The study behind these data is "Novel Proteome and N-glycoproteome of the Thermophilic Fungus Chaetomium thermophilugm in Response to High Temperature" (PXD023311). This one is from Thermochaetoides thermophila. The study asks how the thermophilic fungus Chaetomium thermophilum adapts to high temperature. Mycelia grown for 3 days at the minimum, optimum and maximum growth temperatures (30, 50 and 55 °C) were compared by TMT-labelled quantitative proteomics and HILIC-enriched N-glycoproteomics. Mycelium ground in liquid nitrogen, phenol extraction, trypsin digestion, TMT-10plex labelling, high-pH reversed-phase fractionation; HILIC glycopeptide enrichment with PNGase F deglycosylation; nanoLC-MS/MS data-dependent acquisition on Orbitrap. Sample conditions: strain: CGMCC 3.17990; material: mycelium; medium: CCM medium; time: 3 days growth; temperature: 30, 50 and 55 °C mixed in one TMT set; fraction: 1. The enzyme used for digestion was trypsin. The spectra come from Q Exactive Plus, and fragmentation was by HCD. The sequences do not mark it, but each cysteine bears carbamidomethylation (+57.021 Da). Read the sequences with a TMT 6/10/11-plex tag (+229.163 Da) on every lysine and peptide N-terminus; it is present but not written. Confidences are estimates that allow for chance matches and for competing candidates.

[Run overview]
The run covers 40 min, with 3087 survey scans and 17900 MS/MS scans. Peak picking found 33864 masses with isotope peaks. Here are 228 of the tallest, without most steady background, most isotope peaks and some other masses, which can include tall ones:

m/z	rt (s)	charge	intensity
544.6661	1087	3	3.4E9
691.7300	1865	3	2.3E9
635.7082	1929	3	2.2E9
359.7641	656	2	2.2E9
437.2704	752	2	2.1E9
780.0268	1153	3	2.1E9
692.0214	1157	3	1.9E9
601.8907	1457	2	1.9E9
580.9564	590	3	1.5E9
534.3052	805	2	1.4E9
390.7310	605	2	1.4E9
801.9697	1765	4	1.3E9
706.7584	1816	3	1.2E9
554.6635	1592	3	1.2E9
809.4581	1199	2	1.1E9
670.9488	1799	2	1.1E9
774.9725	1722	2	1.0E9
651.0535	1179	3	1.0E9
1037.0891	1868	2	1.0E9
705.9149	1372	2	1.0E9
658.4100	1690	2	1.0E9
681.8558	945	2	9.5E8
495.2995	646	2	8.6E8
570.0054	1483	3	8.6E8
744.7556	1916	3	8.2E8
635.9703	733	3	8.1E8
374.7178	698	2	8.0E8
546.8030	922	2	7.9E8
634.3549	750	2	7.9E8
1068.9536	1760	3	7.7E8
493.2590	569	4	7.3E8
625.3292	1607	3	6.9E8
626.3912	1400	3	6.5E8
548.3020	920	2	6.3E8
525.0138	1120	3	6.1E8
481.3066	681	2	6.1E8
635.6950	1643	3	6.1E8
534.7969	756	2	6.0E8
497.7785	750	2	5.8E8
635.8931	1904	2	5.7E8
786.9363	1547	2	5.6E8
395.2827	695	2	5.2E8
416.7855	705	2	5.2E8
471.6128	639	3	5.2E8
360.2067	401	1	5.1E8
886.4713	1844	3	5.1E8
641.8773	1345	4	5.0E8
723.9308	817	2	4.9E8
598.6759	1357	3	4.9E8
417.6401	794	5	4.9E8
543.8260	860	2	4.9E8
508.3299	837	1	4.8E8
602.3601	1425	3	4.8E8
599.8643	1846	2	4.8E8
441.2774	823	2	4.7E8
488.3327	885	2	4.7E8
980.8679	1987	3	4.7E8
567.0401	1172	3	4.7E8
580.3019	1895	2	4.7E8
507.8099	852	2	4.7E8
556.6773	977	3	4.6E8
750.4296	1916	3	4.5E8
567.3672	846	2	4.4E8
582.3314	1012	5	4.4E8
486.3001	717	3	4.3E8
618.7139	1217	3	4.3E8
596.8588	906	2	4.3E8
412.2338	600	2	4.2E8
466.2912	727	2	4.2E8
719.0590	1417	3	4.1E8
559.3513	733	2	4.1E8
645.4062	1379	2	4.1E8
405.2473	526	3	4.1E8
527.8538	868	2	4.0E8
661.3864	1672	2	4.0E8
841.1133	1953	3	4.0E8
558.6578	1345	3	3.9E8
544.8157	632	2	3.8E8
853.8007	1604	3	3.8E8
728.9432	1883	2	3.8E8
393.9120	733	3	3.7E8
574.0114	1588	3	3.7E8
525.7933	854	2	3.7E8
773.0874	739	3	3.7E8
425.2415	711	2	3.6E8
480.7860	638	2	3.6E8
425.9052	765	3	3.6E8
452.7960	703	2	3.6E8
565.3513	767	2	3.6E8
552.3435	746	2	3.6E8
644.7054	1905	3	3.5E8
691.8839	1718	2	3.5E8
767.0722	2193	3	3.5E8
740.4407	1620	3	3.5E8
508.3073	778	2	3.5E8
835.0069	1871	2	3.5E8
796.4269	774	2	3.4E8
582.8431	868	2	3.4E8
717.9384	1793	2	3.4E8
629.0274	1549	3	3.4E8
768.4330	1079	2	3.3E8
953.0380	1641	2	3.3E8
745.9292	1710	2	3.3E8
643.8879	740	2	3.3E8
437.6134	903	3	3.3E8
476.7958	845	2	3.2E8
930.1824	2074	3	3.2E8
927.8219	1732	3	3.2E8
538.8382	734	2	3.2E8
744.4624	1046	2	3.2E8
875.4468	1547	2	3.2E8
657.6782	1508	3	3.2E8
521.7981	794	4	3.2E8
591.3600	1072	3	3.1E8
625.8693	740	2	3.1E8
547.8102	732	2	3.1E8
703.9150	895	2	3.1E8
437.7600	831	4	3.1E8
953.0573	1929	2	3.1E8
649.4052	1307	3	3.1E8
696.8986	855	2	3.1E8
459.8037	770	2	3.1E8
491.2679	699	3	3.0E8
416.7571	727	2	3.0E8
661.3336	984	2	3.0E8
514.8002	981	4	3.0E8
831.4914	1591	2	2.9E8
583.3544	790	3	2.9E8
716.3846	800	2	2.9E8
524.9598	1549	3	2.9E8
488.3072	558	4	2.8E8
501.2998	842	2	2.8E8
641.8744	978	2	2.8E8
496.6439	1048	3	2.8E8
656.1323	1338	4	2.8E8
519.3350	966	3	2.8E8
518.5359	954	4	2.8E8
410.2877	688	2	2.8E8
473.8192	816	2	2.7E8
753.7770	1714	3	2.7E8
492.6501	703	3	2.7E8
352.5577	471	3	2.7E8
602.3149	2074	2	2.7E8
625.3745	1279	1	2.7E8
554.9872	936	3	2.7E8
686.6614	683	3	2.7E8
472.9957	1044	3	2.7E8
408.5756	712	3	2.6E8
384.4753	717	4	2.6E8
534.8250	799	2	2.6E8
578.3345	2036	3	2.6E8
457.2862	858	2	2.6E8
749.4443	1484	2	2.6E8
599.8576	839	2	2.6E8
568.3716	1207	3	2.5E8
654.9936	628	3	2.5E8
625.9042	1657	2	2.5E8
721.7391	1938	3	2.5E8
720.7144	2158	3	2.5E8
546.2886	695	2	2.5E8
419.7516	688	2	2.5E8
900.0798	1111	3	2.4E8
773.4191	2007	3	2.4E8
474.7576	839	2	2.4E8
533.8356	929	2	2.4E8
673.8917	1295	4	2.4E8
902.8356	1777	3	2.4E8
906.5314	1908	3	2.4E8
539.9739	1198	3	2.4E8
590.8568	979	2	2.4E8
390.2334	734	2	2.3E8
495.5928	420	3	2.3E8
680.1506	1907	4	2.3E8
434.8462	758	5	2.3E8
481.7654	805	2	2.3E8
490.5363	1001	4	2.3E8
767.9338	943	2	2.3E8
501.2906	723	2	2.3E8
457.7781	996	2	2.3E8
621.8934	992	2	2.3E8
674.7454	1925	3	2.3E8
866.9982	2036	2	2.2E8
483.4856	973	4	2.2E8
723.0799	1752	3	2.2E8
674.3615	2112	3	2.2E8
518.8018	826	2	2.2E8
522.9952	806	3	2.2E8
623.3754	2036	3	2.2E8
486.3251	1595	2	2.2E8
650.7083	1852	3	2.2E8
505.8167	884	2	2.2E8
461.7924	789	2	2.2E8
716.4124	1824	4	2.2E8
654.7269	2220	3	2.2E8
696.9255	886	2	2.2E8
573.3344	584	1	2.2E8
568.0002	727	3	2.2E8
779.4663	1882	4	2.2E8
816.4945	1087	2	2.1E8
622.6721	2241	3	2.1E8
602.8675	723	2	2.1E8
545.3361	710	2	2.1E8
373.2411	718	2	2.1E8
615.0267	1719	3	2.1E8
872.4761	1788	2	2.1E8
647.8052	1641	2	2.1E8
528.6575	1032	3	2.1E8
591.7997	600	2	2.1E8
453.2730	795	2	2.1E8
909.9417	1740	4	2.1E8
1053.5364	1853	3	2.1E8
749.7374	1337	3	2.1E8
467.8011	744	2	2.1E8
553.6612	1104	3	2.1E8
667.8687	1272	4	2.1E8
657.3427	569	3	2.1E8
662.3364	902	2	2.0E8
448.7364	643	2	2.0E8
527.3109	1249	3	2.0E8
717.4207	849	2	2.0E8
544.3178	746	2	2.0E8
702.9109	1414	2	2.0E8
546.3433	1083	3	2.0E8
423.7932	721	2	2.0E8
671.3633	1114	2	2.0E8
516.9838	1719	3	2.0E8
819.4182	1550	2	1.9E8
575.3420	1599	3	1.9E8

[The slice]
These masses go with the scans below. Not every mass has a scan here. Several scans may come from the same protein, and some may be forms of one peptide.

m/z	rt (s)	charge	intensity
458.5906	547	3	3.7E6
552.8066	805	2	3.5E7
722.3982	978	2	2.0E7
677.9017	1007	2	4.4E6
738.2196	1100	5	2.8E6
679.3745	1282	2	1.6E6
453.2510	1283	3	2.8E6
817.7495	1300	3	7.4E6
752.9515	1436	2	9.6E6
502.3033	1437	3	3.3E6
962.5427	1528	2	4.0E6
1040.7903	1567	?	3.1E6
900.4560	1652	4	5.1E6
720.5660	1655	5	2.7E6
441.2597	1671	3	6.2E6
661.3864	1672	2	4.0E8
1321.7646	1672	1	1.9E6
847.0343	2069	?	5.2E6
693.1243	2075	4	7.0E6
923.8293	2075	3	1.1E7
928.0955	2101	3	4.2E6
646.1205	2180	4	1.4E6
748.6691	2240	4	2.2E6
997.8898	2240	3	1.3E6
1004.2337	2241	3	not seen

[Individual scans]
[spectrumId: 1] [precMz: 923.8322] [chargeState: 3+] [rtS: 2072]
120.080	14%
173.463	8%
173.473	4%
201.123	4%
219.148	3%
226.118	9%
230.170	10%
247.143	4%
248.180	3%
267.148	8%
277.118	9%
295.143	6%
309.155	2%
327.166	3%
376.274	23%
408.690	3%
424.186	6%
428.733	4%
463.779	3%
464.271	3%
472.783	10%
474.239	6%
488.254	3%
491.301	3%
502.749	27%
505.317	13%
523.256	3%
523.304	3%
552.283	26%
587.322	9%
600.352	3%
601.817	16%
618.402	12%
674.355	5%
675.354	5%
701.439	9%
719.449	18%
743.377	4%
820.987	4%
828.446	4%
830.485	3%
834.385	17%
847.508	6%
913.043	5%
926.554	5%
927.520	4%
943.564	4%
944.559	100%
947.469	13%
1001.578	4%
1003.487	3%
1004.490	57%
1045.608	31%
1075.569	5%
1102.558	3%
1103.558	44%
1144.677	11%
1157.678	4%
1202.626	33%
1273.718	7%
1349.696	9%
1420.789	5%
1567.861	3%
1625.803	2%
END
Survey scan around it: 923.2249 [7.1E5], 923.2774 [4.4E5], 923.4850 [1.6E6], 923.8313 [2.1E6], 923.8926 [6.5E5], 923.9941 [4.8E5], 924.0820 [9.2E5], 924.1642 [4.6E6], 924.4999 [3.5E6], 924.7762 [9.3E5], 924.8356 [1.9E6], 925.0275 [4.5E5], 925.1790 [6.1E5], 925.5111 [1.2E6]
Peak labels: 376.274 [y(1) +K]; 505.317 [y(2) +E]; 618.402 [y(3) +L]; 719.449 [y(4) +T]; 847.508 [y(5) +Q]; 944.559 [y(6) +P]; 472.783 [y(6)^2]; 1045.608 [y(7) +T]; 523.304 [y(7)^2]; 1144.677 [y(8) +V]; 1273.718 [y(9) +E]; 1420.789 [y(10) +F]; 1567.861 [y(11) +F]; 488.254 [b(2) +EE]; 587.322 [b(3) +V]; 674.355 [b(4) +S]; 834.385 [b(5) +C]; 947.469 [b(6) +L]; 1004.490 [b(7) +G]; 1103.558 [b(8) +V]; 1202.626 [b(9) +V]; 1349.696 [b(10) +F]; 1625.803 [b(12) +FE]; 701.439 [y(4)-18]; 830.485 [y(5)-17]; 926.554 [y(6)-18]; 463.779 [y(6)-18^2]; 464.271 [y(6)-17^2]; 1075.569 [a(8)]; 201.123 [VT internal]; 219.148 [VF-28 internal]; 226.118 [PQ internal]; 247.143 [VF internal]; 267.148 [FF-28 internal]; 277.118 [FE internal]; 295.143 [FF internal]; 309.155 [TPQ-18 internal]; 327.166 [TPQ internal]; 424.186 [FFE internal]; 523.256 [VFFE internal]; 120.080 [immonium F]; 230.170 [tag ion]
Candidate sequences:
- EEVSCLGVVFFEVTPQTLEK 99%

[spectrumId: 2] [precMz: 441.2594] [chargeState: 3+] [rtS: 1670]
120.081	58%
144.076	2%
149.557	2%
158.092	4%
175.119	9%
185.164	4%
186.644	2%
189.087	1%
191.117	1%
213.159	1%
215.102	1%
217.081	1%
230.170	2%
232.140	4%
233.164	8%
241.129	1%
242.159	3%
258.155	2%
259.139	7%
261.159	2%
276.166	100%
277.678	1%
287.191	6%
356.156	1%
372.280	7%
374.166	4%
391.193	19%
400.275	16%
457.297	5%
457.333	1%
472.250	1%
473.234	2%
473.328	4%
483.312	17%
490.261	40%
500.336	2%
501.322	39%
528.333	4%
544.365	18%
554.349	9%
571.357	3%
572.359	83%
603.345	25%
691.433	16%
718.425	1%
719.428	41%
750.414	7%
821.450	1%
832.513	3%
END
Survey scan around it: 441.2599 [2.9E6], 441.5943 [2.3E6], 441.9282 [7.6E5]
Peak labels: 175.119 [y(1) +R]; 276.166 [y(2) +T]; 391.193 [y(3) +D]; 490.261 [y(4) +V]; 603.345 [y(5) +I]; 750.414 [y(6) +F]; 821.450 [y(7) +A]; 287.191 [b(1) +G]; 400.275 [b(2) +I]; 501.322 [b(3) +T]; 572.359 [b(4) +A]; 719.428 [b(5) +F]; 832.513 [b(6) +I]; 158.092 [y(1)-17]; 258.155 [y(2)-18]; 259.139 [y(2)-17]; 374.166 [y(3)-17]; 472.250 [y(4)-18]; 473.234 [y(4)-17]; 483.312 [b(3)-18]; 554.349 [b(4)-18]; 372.280 [a(2)]; 473.328 [a(3)]; 544.365 [a(4)]; 691.433 [a(5)]; 185.164 [IV-28 internal]; 189.087 [DT-28 internal]; 213.159 [IV internal]; 215.102 [VD internal]; 217.081 [DT internal]; 233.164 [FI-28 internal]; 261.159 [FI internal]; 120.081 [immonium F]; 230.170 [tag ion]
Candidate sequences:
- GITAFIVDTR 99%

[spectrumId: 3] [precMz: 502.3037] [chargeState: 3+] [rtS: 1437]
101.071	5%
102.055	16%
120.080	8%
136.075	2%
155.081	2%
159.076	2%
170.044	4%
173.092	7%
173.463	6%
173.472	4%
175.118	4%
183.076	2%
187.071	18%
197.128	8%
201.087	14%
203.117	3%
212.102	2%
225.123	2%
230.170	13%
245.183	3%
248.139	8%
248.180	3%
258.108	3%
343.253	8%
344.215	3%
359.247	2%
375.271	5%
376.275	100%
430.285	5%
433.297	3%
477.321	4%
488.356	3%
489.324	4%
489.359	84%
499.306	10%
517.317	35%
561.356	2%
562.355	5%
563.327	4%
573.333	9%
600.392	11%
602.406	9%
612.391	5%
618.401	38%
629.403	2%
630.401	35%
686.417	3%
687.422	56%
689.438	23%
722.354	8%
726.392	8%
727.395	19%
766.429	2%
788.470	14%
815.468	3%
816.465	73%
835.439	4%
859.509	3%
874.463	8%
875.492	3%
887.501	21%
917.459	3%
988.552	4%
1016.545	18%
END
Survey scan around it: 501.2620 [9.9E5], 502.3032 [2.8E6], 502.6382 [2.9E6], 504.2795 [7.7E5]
Peak labels: 376.275 [y(1) +K]; 489.359 [y(2) +L]; 245.183 [y(2)^2]; 618.401 [y(3) +E]; 689.438 [y(4) +A]; 343.253 [b(1) +L]; 430.285 [b(2) +S]; 517.317 [b(3) +S]; 630.401 [b(4) +L]; 687.422 [b(5) +G]; 816.465 [b(6) +E]; 887.501 [b(7) +A]; 1016.545 [b(8) +E]; 359.247 [y(1)-17]; 600.392 [y(3)-18]; 499.306 [b(3)-18]; 612.391 [b(4)-18]; 489.324 [a(3)]; 602.406 [a(4)]; 788.470 [a(6)]; 859.509 [a(7)]; 988.552 [a(8)]; 159.076 [GE-28 internal]; 173.092 [EA-28 internal]; 183.076 [EA-18 internal]; 187.071 [GE internal]; 201.087 [EA internal]; 258.108 [GEA internal]; 102.055 [immonium E]; 230.170 [tag ion]
Candidate sequences:
- LSSLGEAELK 99%

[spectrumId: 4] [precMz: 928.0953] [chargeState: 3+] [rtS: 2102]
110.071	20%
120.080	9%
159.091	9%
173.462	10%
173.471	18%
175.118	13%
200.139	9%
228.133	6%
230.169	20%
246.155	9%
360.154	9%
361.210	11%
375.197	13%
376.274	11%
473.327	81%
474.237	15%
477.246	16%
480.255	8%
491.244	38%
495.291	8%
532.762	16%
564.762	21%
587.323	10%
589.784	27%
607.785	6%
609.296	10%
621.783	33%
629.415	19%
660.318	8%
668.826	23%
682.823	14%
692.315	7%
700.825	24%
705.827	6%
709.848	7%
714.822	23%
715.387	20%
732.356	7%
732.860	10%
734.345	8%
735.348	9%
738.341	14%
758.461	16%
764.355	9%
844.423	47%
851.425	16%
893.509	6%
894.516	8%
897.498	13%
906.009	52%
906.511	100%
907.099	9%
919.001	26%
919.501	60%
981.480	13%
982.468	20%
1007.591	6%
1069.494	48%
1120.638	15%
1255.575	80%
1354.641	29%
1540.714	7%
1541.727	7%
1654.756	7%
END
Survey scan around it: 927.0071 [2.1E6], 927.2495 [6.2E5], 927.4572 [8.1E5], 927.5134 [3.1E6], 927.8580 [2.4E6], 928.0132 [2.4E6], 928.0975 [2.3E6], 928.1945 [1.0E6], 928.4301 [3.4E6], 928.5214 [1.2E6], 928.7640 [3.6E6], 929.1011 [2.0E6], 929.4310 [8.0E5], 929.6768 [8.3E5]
Peak labels: 175.118 [y(1) +R]; 246.155 [y(2) +A]; 480.255 [y(4) +SF]; 609.296 [y(5) +E]; 738.341 [y(6) +E]; 851.425 [y(7) +L]; 982.468 [y(8) +M]; 1069.494 [y(9) +S]; 1255.575 [y(10) +W]; 1354.641 [y(11) +V]; 1540.714 [y(12) +W]; 1654.756 [y(13) +N]; 474.237 [b(2) +ED]; 587.323 [b(3) +I]; 715.387 [b(4) +Q]; 844.423 [b(5) +E]; 981.480 [b(6) +H]; 491.244 [b(6)^2]; 564.762 [b(7)^2 +M[+15.9949]]; 621.783 [b(8)^2 +N]; 714.822 [b(9)^2 +W]; 764.355 [b(10)^2 +V]; 110.071 [immonium H]; 120.080 [immonium F]; 159.091 [immonium W]; 230.169 [tag ion]; 1541.727 [y(12) 13C]
Candidate sequences:
- EDIQEHM[+15.9949]NWVWSMLEESFAR 99%

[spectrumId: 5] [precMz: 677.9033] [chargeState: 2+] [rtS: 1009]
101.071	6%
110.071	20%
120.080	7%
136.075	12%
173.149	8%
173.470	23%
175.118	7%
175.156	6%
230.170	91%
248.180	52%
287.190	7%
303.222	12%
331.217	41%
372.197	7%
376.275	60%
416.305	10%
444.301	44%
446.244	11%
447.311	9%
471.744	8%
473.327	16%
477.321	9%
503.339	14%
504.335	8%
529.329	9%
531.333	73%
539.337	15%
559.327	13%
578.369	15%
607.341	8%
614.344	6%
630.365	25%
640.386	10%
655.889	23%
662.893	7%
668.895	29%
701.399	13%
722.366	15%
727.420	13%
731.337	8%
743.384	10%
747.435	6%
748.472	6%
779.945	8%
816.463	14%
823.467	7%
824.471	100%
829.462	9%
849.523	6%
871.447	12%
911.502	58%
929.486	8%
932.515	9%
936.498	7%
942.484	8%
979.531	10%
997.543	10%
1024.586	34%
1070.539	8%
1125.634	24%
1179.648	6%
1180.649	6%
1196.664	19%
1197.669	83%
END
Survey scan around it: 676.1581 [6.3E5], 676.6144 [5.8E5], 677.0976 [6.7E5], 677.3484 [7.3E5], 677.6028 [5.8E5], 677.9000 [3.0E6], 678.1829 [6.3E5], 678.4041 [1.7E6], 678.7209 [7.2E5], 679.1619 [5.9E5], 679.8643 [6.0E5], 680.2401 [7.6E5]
Peak labels: 376.275 [y(1) +K]; 539.337 [y(2) +Y]; 640.386 [y(3) +T]; 727.420 [y(4) +S]; 824.471 [y(5) +P]; 911.502 [y(6) +S]; 1024.586 [y(7) +L]; 331.217 [b(1) +T]; 444.301 [b(2) +L]; 531.333 [b(3) +S]; 816.463 [b(6) +PST]; 979.531 [b(7) +Y]; 303.222 [a(1)]; 416.305 [a(2)]; 503.339 [a(3)]; 668.895 [p-18^2]; 136.075 [immonium Y]; 230.170 [tag ion]
Candidate sequences:
- TLSPSTYK 99%
Probably co-isolated: QQQEQAQLTAVTTK (3+), giving 477.321 [y(2)]; 578.369 [y(3)]; 614.344 [b(3)]; 743.384 [b(4)]; 748.472 [y(5)]; 849.523 [y(6)]; 871.447 [b(5)]; 942.484 [b(6)]; 1070.539 [b(7)]

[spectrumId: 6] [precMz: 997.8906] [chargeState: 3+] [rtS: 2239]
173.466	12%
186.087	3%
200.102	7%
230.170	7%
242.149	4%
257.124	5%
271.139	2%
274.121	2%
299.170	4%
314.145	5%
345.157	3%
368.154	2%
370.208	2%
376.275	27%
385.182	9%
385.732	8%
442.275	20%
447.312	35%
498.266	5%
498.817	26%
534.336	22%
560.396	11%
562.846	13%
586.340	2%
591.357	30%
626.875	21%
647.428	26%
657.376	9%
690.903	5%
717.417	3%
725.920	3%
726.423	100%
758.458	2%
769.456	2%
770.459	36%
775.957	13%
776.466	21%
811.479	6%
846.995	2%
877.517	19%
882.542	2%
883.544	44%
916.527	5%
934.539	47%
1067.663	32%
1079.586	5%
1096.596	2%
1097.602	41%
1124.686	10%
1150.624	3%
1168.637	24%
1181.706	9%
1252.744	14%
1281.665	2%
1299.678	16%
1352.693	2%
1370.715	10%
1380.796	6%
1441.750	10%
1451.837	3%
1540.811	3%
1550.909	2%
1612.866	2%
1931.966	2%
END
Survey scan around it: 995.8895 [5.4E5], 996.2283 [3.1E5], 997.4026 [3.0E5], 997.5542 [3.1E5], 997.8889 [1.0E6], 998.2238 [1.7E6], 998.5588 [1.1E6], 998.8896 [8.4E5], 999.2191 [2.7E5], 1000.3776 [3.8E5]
Peak labels: 376.275 [y(1) +K]; 447.312 [y(2) +A]; 560.396 [y(3) +I]; 647.428 [y(4) +S]; 776.466 [y(5) +E]; 877.517 [y(6) +T]; 934.539 [y(7) +G]; 1097.602 [y(8) +Y]; 1168.637 [y(9) +A]; 1299.678 [y(10) +M]; 1370.715 [y(11) +A]; 1441.750 [y(12) +A]; 1540.811 [y(13) +V]; 586.340 [b(4)]; 657.376 [b(5) +A]; 770.459 [b(6) +I]; 883.544 [b(7) +I]; 1067.663 [b(9) +LA]; 1124.686 [b(10) +G]; 1181.706 [b(11) +G]; 1252.744 [b(12) +A]; 1380.796 [b(13) +Q]; 1451.837 [b(14) +A]; 1550.909 [b(15) +V]; 758.458 [y(5)-18]; 916.527 [y(7)-18]; 1079.586 [y(8)-18]; 1150.624 [y(9)-18]; 1281.665 [y(10)-18]; 1352.693 [y(11)-18]; 186.087 [AGG internal]; 200.102 [AQ internal]; 242.149 [LAG internal]; 257.124 [GAQ internal]; 271.139 [AQA internal]; 274.121 [AAM internal]; 299.170 [QAV internal]; 314.145 [GGAQ internal]; 345.157 [AAMA internal]; 370.208 [AQAV internal]; 230.170 [tag ion]
Candidate sequences:
- VGAEAIILAGGAQAVAAMAYGTESIAK 99%

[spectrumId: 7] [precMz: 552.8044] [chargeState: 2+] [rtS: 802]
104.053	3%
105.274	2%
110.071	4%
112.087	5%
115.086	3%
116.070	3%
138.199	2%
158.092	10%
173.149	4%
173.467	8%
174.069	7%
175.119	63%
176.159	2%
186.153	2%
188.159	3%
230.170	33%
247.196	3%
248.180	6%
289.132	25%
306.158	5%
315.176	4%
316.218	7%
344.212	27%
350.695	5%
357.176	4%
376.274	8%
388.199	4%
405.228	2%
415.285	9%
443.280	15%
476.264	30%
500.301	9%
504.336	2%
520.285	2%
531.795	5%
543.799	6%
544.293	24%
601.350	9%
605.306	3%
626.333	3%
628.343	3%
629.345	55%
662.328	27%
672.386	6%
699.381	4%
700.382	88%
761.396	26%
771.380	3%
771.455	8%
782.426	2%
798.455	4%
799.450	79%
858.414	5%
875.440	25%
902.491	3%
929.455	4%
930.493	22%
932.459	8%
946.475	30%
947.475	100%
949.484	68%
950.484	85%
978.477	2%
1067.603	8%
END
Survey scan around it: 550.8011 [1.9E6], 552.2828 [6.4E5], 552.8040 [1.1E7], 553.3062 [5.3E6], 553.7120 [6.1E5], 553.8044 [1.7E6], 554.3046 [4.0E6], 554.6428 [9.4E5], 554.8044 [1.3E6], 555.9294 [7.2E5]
Peak labels: 175.119 [y(1) +R]; 306.158 [y(2) +M]; 405.228 [y(3) +V]; 476.264 [y(4) +A]; 605.306 [y(5) +E]; 662.328 [y(6) +G]; 761.396 [y(7) +V]; 344.212 [b(1) +N]; 443.280 [b(2) +V]; 500.301 [b(3) +G]; 629.345 [b(4) +E]; 700.382 [b(5) +A]; 799.450 [b(6) +V]; 930.493 [b(7) +M]; 158.092 [y(1)-17]; 289.132 [y(2)-17]; 388.199 [y(3)-17]; 782.426 [b(6)-17]; 316.218 [a(1)]; 415.285 [a(2)]; 601.350 [a(4)]; 672.386 [a(5)]; 771.455 [a(6)]; 902.491 [a(7)]; 543.799 [p-18^2]; 544.293 [p-17^2]; 357.176 [VGEA internal]; 104.053 [immonium M]; 112.087 [immonium R-17]; 230.170 [tag ion]
Candidate sequences:
- NVGEAVMR 99%

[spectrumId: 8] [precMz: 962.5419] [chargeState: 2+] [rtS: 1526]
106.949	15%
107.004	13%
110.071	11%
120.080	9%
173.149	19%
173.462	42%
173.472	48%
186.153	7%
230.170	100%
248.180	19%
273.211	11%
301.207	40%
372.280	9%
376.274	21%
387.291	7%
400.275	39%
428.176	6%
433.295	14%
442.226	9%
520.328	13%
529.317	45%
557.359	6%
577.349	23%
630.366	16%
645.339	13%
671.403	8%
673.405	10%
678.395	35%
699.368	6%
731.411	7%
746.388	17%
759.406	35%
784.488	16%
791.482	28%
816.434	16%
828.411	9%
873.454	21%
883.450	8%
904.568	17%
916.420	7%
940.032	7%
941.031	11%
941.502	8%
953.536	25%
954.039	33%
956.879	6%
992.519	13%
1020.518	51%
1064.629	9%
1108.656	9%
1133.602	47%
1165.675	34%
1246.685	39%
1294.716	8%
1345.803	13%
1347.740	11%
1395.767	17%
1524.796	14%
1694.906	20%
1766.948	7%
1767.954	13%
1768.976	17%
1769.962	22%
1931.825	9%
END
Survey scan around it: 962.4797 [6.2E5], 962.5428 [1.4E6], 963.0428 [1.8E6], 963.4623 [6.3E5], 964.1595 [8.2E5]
Peak labels: none made
Candidate sequences: unassigned

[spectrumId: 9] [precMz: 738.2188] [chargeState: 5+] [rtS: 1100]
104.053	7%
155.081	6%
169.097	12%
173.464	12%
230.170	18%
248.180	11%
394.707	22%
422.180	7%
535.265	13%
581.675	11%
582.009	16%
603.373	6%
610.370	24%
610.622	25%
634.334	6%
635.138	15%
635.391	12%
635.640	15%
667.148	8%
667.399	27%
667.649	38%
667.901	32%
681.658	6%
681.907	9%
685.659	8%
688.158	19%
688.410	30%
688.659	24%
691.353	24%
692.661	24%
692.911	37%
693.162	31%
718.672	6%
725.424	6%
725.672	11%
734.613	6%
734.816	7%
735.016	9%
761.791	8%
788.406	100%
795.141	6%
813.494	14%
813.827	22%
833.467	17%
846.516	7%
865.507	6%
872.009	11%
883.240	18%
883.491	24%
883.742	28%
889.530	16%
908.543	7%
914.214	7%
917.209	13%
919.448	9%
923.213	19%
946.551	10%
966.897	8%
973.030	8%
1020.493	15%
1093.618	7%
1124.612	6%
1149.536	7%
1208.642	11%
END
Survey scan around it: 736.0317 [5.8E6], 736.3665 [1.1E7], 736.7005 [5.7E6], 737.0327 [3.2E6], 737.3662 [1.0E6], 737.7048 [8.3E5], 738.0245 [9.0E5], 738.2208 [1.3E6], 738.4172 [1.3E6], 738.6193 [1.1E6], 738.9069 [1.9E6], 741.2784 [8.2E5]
Peak labels: 422.180 [y(3) +CSR]; 535.265 [y(4) +L]; 634.334 [y(5) +V]; 691.353 [y(6) +G]; 788.406 [y(7) +P]; 394.707 [y(7)^2]; 919.448 [y(8) +M]; 1020.493 [y(9) +T]; 1149.536 [y(10) +E]; 872.009 [b(9)^2]; 581.675 [b(9)^3]; 813.494 [b(13)^3]; 846.516 [b(14)^3 +V]; 889.530 [b(15)^3 +E]; 923.213 [b(16)^3 +T]; 966.897 [b(17)^3 +M]; 734.613 [p-17^5]; 104.053 [immonium M]; 230.170 [tag ion]; 582.009 [b(9)^3 13C]; 734.816 [p-17^5 13C]; 735.016 [p-17^5 13C2]; 813.827 [b(13)^3 13C]
Candidate sequences:
- KFHAAQKEDKPLQVETMPGVLCSR picked at isotope +1 85%

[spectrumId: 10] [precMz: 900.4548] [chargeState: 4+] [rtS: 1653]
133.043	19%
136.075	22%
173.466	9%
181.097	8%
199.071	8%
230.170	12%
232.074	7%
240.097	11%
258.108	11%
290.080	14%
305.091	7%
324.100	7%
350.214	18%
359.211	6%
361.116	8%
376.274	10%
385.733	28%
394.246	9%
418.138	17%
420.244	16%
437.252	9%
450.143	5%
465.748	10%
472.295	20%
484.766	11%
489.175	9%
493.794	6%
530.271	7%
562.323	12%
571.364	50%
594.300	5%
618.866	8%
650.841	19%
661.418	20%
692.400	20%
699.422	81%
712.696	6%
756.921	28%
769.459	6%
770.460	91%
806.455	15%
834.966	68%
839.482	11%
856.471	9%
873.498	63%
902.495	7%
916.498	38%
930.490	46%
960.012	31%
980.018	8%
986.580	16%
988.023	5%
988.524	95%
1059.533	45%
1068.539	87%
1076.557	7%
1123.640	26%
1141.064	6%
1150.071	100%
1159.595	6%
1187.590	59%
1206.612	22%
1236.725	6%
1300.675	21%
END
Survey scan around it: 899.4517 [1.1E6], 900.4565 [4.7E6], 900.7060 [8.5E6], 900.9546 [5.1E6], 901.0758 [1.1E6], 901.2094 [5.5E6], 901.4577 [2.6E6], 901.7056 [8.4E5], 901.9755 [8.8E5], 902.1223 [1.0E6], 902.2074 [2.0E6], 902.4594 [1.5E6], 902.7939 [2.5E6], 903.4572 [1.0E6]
Peak labels: 376.274 [y(1) +K]; 661.418 [y(3) +RE]; 873.498 [y(5) +PD]; 437.252 [y(5)^2]; 986.580 [y(6) +I]; 493.794 [y(6)^2]; 1123.640 [y(7) +H]; 562.323 [y(7)^2]; 1236.725 [y(8) +I]; 618.866 [y(8)^2]; 692.400 [y(9)^2 +F]; 756.921 [y(10)^2 +E]; 806.455 [y(11)^2 +V]; 834.966 [y(12)^2 +G]; 916.498 [y(13)^2 +Y]; 960.012 [y(14)^2 +S]; 988.524 [y(15)^2 +G]; 1068.539 [y(16)^2 +C]; 712.696 [y(16)^3]; 1150.071 [y(17)^2 +Y]; 1206.612 [y(18)^2 +I]; 359.211 [b(1) +E]; 472.295 [b(2) +I]; 571.364 [b(3) +V]; 699.422 [b(4) +Q]; 770.460 [b(5) +A]; 930.490 [b(6) +C]; 1059.533 [b(7) +E]; 1187.590 [b(8) +Q]; 1300.675 [b(9) +I]; 856.471 [y(5)-17]; 980.018 [y(15)-17^2]; 1141.064 [y(17)-18^2]; 902.495 [a(6)]; 1159.595 [a(8)]; 232.074 [AC internal]; 240.097 [EQ-18 internal]; 258.108 [EQ internal]; 290.080 [CE internal]; 305.091 [CGS internal]; 324.100 [YC internal]; 361.116 [ACE internal]; 418.138 [CEQ internal]; 489.175 [QACE internal]; 133.043 [immonium C(cam)]; 136.075 [immonium Y]; 230.170 [tag ion]
Candidate sequences:
- EIVQACEQIYCGSYGVEFIHIPDREK 99%

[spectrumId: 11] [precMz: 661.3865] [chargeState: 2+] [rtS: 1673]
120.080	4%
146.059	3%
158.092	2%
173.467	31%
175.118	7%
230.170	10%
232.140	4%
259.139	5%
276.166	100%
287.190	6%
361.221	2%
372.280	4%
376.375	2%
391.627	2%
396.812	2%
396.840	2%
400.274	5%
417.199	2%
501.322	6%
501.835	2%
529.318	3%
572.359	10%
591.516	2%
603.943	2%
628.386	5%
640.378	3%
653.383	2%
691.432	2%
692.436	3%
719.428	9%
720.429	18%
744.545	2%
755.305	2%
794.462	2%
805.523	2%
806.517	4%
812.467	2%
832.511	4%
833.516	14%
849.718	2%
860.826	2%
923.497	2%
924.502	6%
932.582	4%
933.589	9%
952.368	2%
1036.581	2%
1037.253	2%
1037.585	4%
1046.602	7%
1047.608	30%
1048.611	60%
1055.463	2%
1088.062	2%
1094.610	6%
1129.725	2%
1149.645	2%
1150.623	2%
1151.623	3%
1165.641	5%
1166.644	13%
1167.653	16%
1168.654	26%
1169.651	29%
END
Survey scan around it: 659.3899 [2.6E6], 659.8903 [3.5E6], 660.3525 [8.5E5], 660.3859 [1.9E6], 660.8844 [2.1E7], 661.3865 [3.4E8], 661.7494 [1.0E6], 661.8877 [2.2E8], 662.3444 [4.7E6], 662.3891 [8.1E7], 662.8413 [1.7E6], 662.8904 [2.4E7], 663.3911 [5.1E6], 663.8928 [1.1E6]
The same neutral mass as scan 2, at another charge and at about the same time. Recurring here: scan 2's b(1), b(2), b(3), b(4), b(5), b(6), y(1) and y(2).
Peak labels: 175.118 [y(1) +R]; 276.166 [y(2) +T]; 287.190 [b(1) +G]; 400.274 [b(2) +I]; 501.322 [b(3) +T]; 572.359 [b(4) +A]; 719.428 [b(5) +F]; 832.511 [b(6) +I]; 1046.602 [b(8) +VD]; 158.092 [y(1)-17]; 259.139 [y(2)-17]; 372.280 [a(2)]; 691.432 [a(5)]; 120.080 [immonium F]; 230.170 [tag ion]
Candidate sequences:
- GITAFIVDTR 99%

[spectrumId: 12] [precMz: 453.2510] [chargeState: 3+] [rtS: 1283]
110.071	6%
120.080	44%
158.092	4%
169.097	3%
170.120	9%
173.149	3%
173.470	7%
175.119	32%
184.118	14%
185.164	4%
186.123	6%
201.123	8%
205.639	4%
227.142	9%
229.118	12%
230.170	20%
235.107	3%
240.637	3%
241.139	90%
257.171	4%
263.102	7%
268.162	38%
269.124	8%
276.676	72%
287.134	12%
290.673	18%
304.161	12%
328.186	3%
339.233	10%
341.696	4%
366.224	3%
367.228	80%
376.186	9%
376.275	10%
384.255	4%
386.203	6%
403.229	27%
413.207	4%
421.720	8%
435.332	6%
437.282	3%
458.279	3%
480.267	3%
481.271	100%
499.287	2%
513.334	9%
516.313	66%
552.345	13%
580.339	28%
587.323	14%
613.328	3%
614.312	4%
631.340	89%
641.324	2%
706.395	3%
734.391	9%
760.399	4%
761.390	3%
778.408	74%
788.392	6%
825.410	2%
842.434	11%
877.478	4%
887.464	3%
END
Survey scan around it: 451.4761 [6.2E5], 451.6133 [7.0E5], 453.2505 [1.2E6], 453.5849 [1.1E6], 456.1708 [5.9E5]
Peak labels: 175.119 [y(1) +R]; 304.161 [y(2) +E]; 403.229 [y(3) +V]; 516.313 [y(4) +L]; 631.340 [y(5) +D]; 778.408 [y(6) +F]; 877.478 [y(7) +V]; 367.228 [b(1) +H]; 184.118 [b(1)^2]; 481.271 [b(2) +N]; 241.139 [b(2)^2]; 580.339 [b(3) +V]; 290.673 [b(3)^2]; 842.434 [b(5) +FD]; 421.720 [b(5)^2]; 158.092 [y(1)-17]; 287.134 [y(2)-17]; 386.203 [y(3)-17]; 499.287 [y(4)-17]; 613.328 [y(5)-18]; 614.312 [y(5)-17]; 760.399 [y(6)-18]; 825.410 [b(5)-17]; 413.207 [b(5)-17^2]; 339.233 [a(1)]; 552.345 [a(3)]; 201.123 [DL-28 internal]; 229.118 [DL internal]; 235.107 [FD-28 internal]; 263.102 [FD internal]; 328.186 [DLV internal]; 376.186 [FDL internal]; 110.071 [immonium H]; 120.080 [immonium F]; 230.170 [tag ion]
Candidate sequences:
- HNVFDLVER 99%

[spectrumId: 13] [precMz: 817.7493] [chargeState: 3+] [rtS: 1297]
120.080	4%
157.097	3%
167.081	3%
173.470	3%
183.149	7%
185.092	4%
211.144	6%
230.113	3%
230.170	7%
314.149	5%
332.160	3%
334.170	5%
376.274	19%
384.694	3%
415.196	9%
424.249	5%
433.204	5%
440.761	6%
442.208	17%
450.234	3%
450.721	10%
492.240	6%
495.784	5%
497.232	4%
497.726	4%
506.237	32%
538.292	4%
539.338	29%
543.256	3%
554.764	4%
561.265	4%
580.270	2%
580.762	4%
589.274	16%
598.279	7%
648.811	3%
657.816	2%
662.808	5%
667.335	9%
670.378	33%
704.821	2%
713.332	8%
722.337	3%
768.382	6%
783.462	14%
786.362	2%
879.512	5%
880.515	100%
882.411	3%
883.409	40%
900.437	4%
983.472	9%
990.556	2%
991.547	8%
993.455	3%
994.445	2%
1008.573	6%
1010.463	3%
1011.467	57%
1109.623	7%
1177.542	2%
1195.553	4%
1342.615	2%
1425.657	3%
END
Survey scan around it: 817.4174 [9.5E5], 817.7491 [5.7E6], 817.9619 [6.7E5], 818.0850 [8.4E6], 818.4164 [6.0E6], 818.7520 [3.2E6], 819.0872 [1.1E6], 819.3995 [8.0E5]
Peak labels: 376.274 [y(1) +K]; 539.338 [y(2) +Y]; 670.378 [y(3) +M]; 783.462 [y(4) +L]; 880.515 [y(5) +P]; 440.761 [y(5)^2]; 1008.573 [y(6) +Q]; 1109.623 [y(7) +T]; 424.249 [b(2) +GH]; 538.292 [b(3) +N]; 667.335 [b(4) +E]; 334.170 [b(4)^2]; 768.382 [b(5) +T]; 384.694 [b(5)^2]; 883.409 [b(6) +D]; 442.208 [b(6)^2]; 1011.467 [b(7) +Q]; 506.237 [b(7)^2]; 554.764 [b(8)^2 +P]; 1195.553 [b(9) +S]; 598.279 [b(9)^2]; 1342.615 [b(10) +F]; 722.337 [b(11)^2 +T]; 786.362 [b(12)^2 +Q]; 991.547 [y(6)-17]; 433.204 [b(6)-18^2]; 993.455 [b(7)-18]; 994.445 [b(7)-17]; 497.232 [b(7)-18^2]; 497.726 [b(7)-17^2]; 1177.542 [b(9)-18]; 589.274 [b(9)-18^2]; 662.808 [b(10)-18^2]; 1425.657 [b(11)-18]; 713.332 [b(11)-18^2]; 983.472 [a(7)]; 157.097 [PS-28 internal]; 167.081 [PS-18 internal]; 183.149 [PL-28 internal]; 185.092 [PS internal]; 211.144 [PL internal]; 230.113 [TQ internal]; 314.149 [PSF-18 internal]; 332.160 [PSF internal]; 561.265 [PSFTQ internal]; 120.080 [immonium F]; 230.170 [tag ion]
Candidate sequences:
- GHNETDQPSFTQPLMYK 99%

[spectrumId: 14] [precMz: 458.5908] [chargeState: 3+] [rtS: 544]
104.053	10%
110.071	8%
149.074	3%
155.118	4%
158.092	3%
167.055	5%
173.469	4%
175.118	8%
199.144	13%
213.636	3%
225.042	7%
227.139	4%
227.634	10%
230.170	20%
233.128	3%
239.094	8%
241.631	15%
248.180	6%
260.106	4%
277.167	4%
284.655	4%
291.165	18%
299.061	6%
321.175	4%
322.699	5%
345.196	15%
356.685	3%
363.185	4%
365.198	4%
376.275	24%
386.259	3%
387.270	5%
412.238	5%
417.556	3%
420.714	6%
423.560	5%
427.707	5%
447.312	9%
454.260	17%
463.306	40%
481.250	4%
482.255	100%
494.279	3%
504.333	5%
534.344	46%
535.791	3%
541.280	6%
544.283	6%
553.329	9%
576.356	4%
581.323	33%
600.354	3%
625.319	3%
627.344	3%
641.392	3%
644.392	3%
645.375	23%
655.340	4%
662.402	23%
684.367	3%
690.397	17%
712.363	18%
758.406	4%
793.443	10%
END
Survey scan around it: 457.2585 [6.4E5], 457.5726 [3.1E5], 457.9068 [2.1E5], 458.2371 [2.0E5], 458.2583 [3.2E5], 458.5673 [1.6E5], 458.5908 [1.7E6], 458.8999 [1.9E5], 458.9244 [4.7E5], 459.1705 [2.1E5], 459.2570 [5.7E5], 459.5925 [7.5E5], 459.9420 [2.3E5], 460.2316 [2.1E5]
Peak labels: 376.275 [y(1) +K]; 463.306 [y(2) +S]; 534.344 [y(3) +A]; 662.402 [y(4) +Q]; 793.443 [y(5) +M]; 345.196 [b(1) +D]; 482.255 [b(2) +H]; 241.631 [b(2)^2]; 581.323 [b(3) +V]; 291.165 [b(3)^2]; 712.363 [b(4) +M]; 356.685 [b(4)^2]; 420.714 [b(5)^2 +Q]; 644.392 [y(4)-18]; 645.375 [y(4)-17]; 322.699 [y(4)-18^2]; 454.260 [a(2)]; 553.329 [a(3)]; 684.367 [a(4)]; 260.106 [MQ internal]; 104.053 [immonium M]; 110.071 [immonium H]; 230.170 [tag ion]
Candidate sequences:
- DHVMQASK 99%

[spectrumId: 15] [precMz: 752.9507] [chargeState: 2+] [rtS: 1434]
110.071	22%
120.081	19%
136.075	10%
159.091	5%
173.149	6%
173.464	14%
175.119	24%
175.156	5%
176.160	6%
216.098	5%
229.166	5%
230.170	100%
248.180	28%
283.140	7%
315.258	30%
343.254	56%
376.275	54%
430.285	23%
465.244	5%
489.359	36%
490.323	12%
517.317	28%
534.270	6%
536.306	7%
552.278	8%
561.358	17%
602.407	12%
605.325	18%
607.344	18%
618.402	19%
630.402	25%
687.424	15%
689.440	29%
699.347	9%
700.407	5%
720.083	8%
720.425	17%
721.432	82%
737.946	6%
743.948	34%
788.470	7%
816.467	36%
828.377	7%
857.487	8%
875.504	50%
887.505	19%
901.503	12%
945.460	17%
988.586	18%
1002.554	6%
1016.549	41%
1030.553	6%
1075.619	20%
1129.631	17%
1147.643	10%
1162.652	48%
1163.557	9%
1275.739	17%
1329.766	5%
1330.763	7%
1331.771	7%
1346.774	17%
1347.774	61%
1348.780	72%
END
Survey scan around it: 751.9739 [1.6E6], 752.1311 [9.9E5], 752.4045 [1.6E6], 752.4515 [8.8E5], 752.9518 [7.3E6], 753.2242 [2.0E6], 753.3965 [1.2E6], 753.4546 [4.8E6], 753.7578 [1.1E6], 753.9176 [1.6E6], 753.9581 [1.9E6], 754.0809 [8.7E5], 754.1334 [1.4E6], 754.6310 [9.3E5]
The same neutral mass as scan 3, in a different charge state and at about the same time. Recurring here: scan 3's b(5), b(6), b(7), b(8), y(1), y(2), y(3) and y(4).
Peak labels: 376.275 [y(1) +K]; 489.359 [y(2) +L]; 618.402 [y(3) +E]; 689.440 [y(4) +A]; 875.504 [y(6) +GE]; 988.586 [y(7) +L]; 1075.619 [y(8) +S]; 1162.652 [y(9) +S]; 343.254 [b(1) +L]; 430.285 [b(2) +S]; 517.317 [b(3) +S]; 630.402 [b(4) +L]; 687.424 [b(5) +G]; 816.467 [b(6) +E]; 887.505 [b(7) +A]; 1016.549 [b(8) +E]; 1129.631 [b(9) +L]; 857.487 [y(6)-18]; 315.258 [a(1)]; 602.407 [a(4)]; 788.470 [a(6)]; 743.948 [p-18^2]; 230.170 [tag ion]
Candidate sequences:
- LSSLGEAELK 99%

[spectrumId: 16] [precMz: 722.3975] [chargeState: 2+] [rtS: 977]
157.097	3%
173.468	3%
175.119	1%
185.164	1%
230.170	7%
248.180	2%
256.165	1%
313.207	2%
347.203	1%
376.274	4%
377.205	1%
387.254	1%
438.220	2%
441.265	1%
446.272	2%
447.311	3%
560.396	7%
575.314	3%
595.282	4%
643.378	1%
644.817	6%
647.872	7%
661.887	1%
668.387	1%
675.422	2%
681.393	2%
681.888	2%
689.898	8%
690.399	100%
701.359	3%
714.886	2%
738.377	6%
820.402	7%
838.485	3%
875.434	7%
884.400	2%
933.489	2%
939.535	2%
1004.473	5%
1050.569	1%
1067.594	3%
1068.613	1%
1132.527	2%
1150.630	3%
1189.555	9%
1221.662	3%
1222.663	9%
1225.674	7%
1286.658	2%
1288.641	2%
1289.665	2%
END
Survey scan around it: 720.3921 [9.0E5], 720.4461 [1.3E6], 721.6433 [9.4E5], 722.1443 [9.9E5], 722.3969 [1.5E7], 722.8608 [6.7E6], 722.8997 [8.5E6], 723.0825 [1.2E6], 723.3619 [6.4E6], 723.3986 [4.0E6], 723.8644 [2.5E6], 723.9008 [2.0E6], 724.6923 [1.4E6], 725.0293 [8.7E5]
Peak labels: 376.274 [y(1) +K]; 447.311 [y(2) +A]; 560.396 [y(3) +L]; 675.422 [y(4) +D]; 838.485 [y(5) +Y]; 939.535 [y(6) +T]; 1067.594 [y(7) +Q]; 377.205 [b(1) +M[+15.9949]]; 884.400 [b(5)]; 1050.569 [y(7)-17]; 441.265 [b(2)-64]; 820.402 [b(5)-64]; 933.489 [b(6)-64]; 690.399 [p-64^2]; 230.170 [tag ion]
Candidate sequences:
- M[+15.9949]QTYDLAK 90%

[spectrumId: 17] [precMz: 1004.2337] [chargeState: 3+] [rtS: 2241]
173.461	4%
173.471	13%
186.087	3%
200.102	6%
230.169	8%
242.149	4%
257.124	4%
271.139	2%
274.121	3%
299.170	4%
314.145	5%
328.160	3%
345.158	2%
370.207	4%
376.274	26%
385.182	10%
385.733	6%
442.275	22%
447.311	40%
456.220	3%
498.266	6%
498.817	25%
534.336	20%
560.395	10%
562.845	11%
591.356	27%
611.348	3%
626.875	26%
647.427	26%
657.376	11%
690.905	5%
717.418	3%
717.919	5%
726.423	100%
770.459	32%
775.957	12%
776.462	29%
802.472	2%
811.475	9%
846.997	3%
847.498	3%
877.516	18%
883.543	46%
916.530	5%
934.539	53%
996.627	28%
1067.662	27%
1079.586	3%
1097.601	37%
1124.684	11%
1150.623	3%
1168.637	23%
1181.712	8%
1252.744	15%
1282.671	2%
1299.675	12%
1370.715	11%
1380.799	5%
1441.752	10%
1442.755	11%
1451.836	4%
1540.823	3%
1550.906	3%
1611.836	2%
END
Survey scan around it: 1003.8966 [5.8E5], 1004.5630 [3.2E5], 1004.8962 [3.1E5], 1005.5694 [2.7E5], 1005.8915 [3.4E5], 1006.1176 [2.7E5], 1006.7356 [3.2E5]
Peak labels: 376.274 [y(1) +K]; 447.311 [y(2) +A]; 560.395 [y(3) +I]; 647.427 [y(4) +S]; 776.462 [y(5) +E]; 877.516 [y(6) +T]; 934.539 [y(7) +G]; 1097.601 [y(8) +Y]; 1168.637 [y(9) +A]; 657.376 [b(5)]; 770.459 [b(6) +I]; 883.543 [b(7) +I]; 996.627 [b(8) +L]; 1067.662 [b(9) +A]; 1124.684 [b(10) +G]; 1181.712 [b(11) +G]; 1252.744 [b(12) +A]; 1380.799 [b(13) +Q]; 1451.836 [b(14) +A]; 1550.906 [b(15) +V]; 916.530 [y(7)-18]; 1079.586 [y(8)-18]; 1150.623 [y(9)-18]; 186.087 [AGG internal]; 200.102 [AQ internal]; 242.149 [LAG internal]; 257.124 [GAQ internal]; 271.139 [AQA internal]; 299.170 [QAV internal]; 314.145 [GGAQ internal]; 328.160 [GAQA internal]; 370.207 [AQAV internal]; 230.169 [tag ion]
Candidate sequences:
- VGAEAIILAGGAQAVAAM[+15.9949]AYGTESIAK picked at isotope +3 90%

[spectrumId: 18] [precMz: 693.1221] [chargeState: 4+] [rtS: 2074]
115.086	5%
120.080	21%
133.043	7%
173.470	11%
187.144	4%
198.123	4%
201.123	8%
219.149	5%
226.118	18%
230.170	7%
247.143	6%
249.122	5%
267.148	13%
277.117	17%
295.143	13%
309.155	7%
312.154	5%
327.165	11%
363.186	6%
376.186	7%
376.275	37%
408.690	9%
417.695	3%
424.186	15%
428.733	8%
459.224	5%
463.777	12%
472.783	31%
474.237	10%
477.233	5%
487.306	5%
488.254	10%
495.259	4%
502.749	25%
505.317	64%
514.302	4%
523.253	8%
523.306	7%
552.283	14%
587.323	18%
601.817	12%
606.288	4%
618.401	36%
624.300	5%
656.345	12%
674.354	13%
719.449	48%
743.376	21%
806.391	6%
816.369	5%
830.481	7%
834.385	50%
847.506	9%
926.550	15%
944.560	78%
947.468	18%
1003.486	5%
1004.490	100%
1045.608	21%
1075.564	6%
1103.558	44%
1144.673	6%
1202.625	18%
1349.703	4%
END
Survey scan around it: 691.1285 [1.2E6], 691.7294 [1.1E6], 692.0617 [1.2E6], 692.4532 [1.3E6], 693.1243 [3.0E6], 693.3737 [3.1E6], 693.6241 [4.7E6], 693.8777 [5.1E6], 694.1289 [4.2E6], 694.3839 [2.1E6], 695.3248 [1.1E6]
The same neutral mass as scan 1, in a different charge state and at about the same time. The peaks in common include that scan's y(3), y(4), y(5), y(6), y(6)^2, y(7), y(7)^2 and y(8).
Peak labels: 376.275 [y(1) +K]; 505.317 [y(2) +E]; 618.401 [y(3) +L]; 719.449 [y(4) +T]; 847.506 [y(5) +Q]; 944.560 [y(6) +P]; 472.783 [y(6)^2]; 1045.608 [y(7) +T]; 523.306 [y(7)^2]; 1144.673 [y(8) +V]; 488.254 [b(2) +EE]; 587.323 [b(3) +V]; 674.354 [b(4) +S]; 834.385 [b(5) +C]; 947.468 [b(6) +L]; 1004.490 [b(7) +G]; 1103.558 [b(8) +V]; 1202.625 [b(9) +V]; 1349.703 [b(10) +F]; 487.306 [y(2)-18]; 830.481 [y(5)-17]; 926.550 [y(6)-18]; 463.777 [y(6)-18^2]; 514.302 [y(7)-18^2]; 656.345 [b(4)-18]; 816.369 [b(5)-18]; 806.391 [a(5)]; 1075.564 [a(8)]; 198.123 [PQ-28 internal]; 201.123 [VT internal]; 219.149 [VF-28 internal]; 226.118 [PQ internal]; 247.143 [VF internal]; 249.122 [FE-28 internal]; 267.148 [FF-28 internal]; 277.117 [FE internal]; 295.143 [FF internal]; 309.155 [TPQ-18 internal]; 327.165 [TPQ internal]; 376.186 [FEV internal]; 424.186 [FFE internal]; 477.233 [FEVT internal]; 523.253 [VFFE internal]; 120.080 [immonium F]; 133.043 [immonium C(cam)]; 230.170 [tag ion]
Candidate sequences:
- EEVSCLGVVFFEVTPQTLEK 99%

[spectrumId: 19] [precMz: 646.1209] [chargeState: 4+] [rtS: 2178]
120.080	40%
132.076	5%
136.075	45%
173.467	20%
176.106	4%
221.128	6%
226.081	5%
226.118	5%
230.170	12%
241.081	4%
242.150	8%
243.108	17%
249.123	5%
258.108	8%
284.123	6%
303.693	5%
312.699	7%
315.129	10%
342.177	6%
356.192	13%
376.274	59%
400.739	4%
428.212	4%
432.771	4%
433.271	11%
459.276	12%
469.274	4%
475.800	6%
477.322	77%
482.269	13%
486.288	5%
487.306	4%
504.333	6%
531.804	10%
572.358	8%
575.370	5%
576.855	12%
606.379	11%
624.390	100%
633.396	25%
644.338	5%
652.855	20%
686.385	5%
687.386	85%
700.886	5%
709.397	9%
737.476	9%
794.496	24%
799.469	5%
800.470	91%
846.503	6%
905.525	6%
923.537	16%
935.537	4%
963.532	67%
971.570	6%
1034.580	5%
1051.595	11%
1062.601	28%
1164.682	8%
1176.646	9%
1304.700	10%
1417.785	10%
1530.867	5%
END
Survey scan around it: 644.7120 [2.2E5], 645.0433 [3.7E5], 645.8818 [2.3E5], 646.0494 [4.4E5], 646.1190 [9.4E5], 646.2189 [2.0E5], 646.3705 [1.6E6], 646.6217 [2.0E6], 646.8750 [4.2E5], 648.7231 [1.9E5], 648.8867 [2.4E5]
Peak labels: 376.274 [y(1) +K]; 477.322 [y(2) +T]; 624.390 [y(3) +F]; 312.699 [y(3)^2]; 737.476 [y(4) +I]; 794.496 [y(5) +G]; 923.537 [y(6) +E]; 1051.595 [y(7) +Q]; 1164.682 [y(8) +L]; 459.276 [b(2) +TQ]; 572.358 [b(3) +L]; 687.386 [b(4) +D]; 800.470 [b(5) +I]; 963.532 [b(6) +Y]; 1062.601 [b(7) +V]; 1176.646 [b(8) +N]; 1304.700 [b(9) +Q]; 1417.785 [b(10) +L]; 1530.867 [b(11) +L]; 606.379 [y(3)-18]; 303.693 [y(3)-18^2]; 905.525 [y(6)-18]; 935.537 [a(6)]; 221.128 [FT-28 internal]; 242.150 [QL internal]; 243.108 [NQ internal]; 249.123 [FT internal]; 258.108 [QE internal]; 315.129 [QEG internal]; 342.177 [VNQ internal]; 356.192 [NQL internal]; 428.212 [LQEG internal]; 469.274 [NQLL internal]; 120.080 [immonium F]; 136.075 [immonium Y]; 230.170 [tag ion]
Candidate sequences:
- TQLDIYVNQLLQEGIFTK 99%

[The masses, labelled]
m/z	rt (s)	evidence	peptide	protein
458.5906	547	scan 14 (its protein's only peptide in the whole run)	DHVMQASK	NIP1 (rests on one peptide)
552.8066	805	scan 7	NVGEAVMR	Histidine biosynthesis trifunctional protein (G0SF38)
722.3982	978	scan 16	M[+15.9949]QTYDLAK	Histidine biosynthesis trifunctional protein (G0SF38)
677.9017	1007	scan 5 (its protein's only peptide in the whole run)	TLSPSTYK	Transmembrane GTPase-like protein (G0S6K9) (rests on one peptide)
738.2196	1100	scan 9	KFHAAQKEDKPLQVETMPGVLCSR picked at isotope +1	Histidine biosynthesis trifunctional protein (G0SF38)
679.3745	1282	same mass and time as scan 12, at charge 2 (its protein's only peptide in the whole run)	HNVFDLVER	arginyltransferase (G0RY79) (rests on one peptide)
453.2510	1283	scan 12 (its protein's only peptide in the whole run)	HNVFDLVER	arginyltransferase (G0RY79) (rests on one peptide)
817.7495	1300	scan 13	GHNETDQPSFTQPLMYK	2-oxoglutarate dehydrogenase, mitochondrial (G0RZ09)
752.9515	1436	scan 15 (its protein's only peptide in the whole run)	LSSLGEAELK	leucine--tRNA ligase (G0SGU5) (rests on one peptide)
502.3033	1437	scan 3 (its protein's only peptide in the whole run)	LSSLGEAELK	leucine--tRNA ligase (G0SGU5) (rests on one peptide)
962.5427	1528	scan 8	unlabelled	-
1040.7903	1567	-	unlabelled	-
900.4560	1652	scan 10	EIVQACEQIYCGSYGVEFIHIPDREK	2-oxoglutarate dehydrogenase, mitochondrial (G0RZ09)
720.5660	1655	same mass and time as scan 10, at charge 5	EIVQACEQIYCGSYGVEFIHIPDREK	2-oxoglutarate dehydrogenase, mitochondrial (G0RZ09)
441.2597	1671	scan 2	GITAFIVDTR	Isovaleryl-CoA dehydrogenase-like protein (G0S1E5)
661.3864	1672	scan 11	GITAFIVDTR	Isovaleryl-CoA dehydrogenase-like protein (G0S1E5)
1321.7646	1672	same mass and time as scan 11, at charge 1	GITAFIVDTR	Isovaleryl-CoA dehydrogenase-like protein (G0S1E5)
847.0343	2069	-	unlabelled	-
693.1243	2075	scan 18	EEVSCLGVVFFEVTPQTLEK	Histidine biosynthesis trifunctional protein (G0SF38)
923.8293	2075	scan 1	EEVSCLGVVFFEVTPQTLEK	Histidine biosynthesis trifunctional protein (G0SF38)
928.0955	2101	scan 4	EDIQEHM[+15.9949]NWVWSMLEESFAR	2-oxoglutarate dehydrogenase, mitochondrial (G0RZ09)
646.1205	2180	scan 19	TQLDIYVNQLLQEGIFTK	2-oxoglutarate dehydrogenase, mitochondrial (G0RZ09)
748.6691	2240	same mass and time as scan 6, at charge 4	VGAEAIILAGGAQAVAAMAYGTESIAK	Histidine biosynthesis trifunctional protein (G0SF38)
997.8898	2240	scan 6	VGAEAIILAGGAQAVAAMAYGTESIAK	Histidine biosynthesis trifunctional protein (G0SF38)
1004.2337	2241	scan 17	VGAEAIILAGGAQAVAAM[+15.9949]AYGTESIAK picked at isotope +3	Histidine biosynthesis trifunctional protein (G0SF38)

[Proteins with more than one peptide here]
- Scans 1, 6, 7, 9, 16, 17 and 18: 5 peptides of Histidine biosynthesis trifunctional protein (CTHT_0060690, G0SF38, Chaetomium thermophilum). These scans cover residues 29-48, 432-439, 525-548, 609-635 and 838-845 of its 869 residues.
- Scans 4, 10, 13 and 19: 4 peptides of 2-oxoglutarate dehydrogenase, mitochondrial (CTHT_0001270, G0RZ09, Chaetomium thermophilum). These scans cover residues 219-244, 526-542 and 549-586 of its 1042 residues.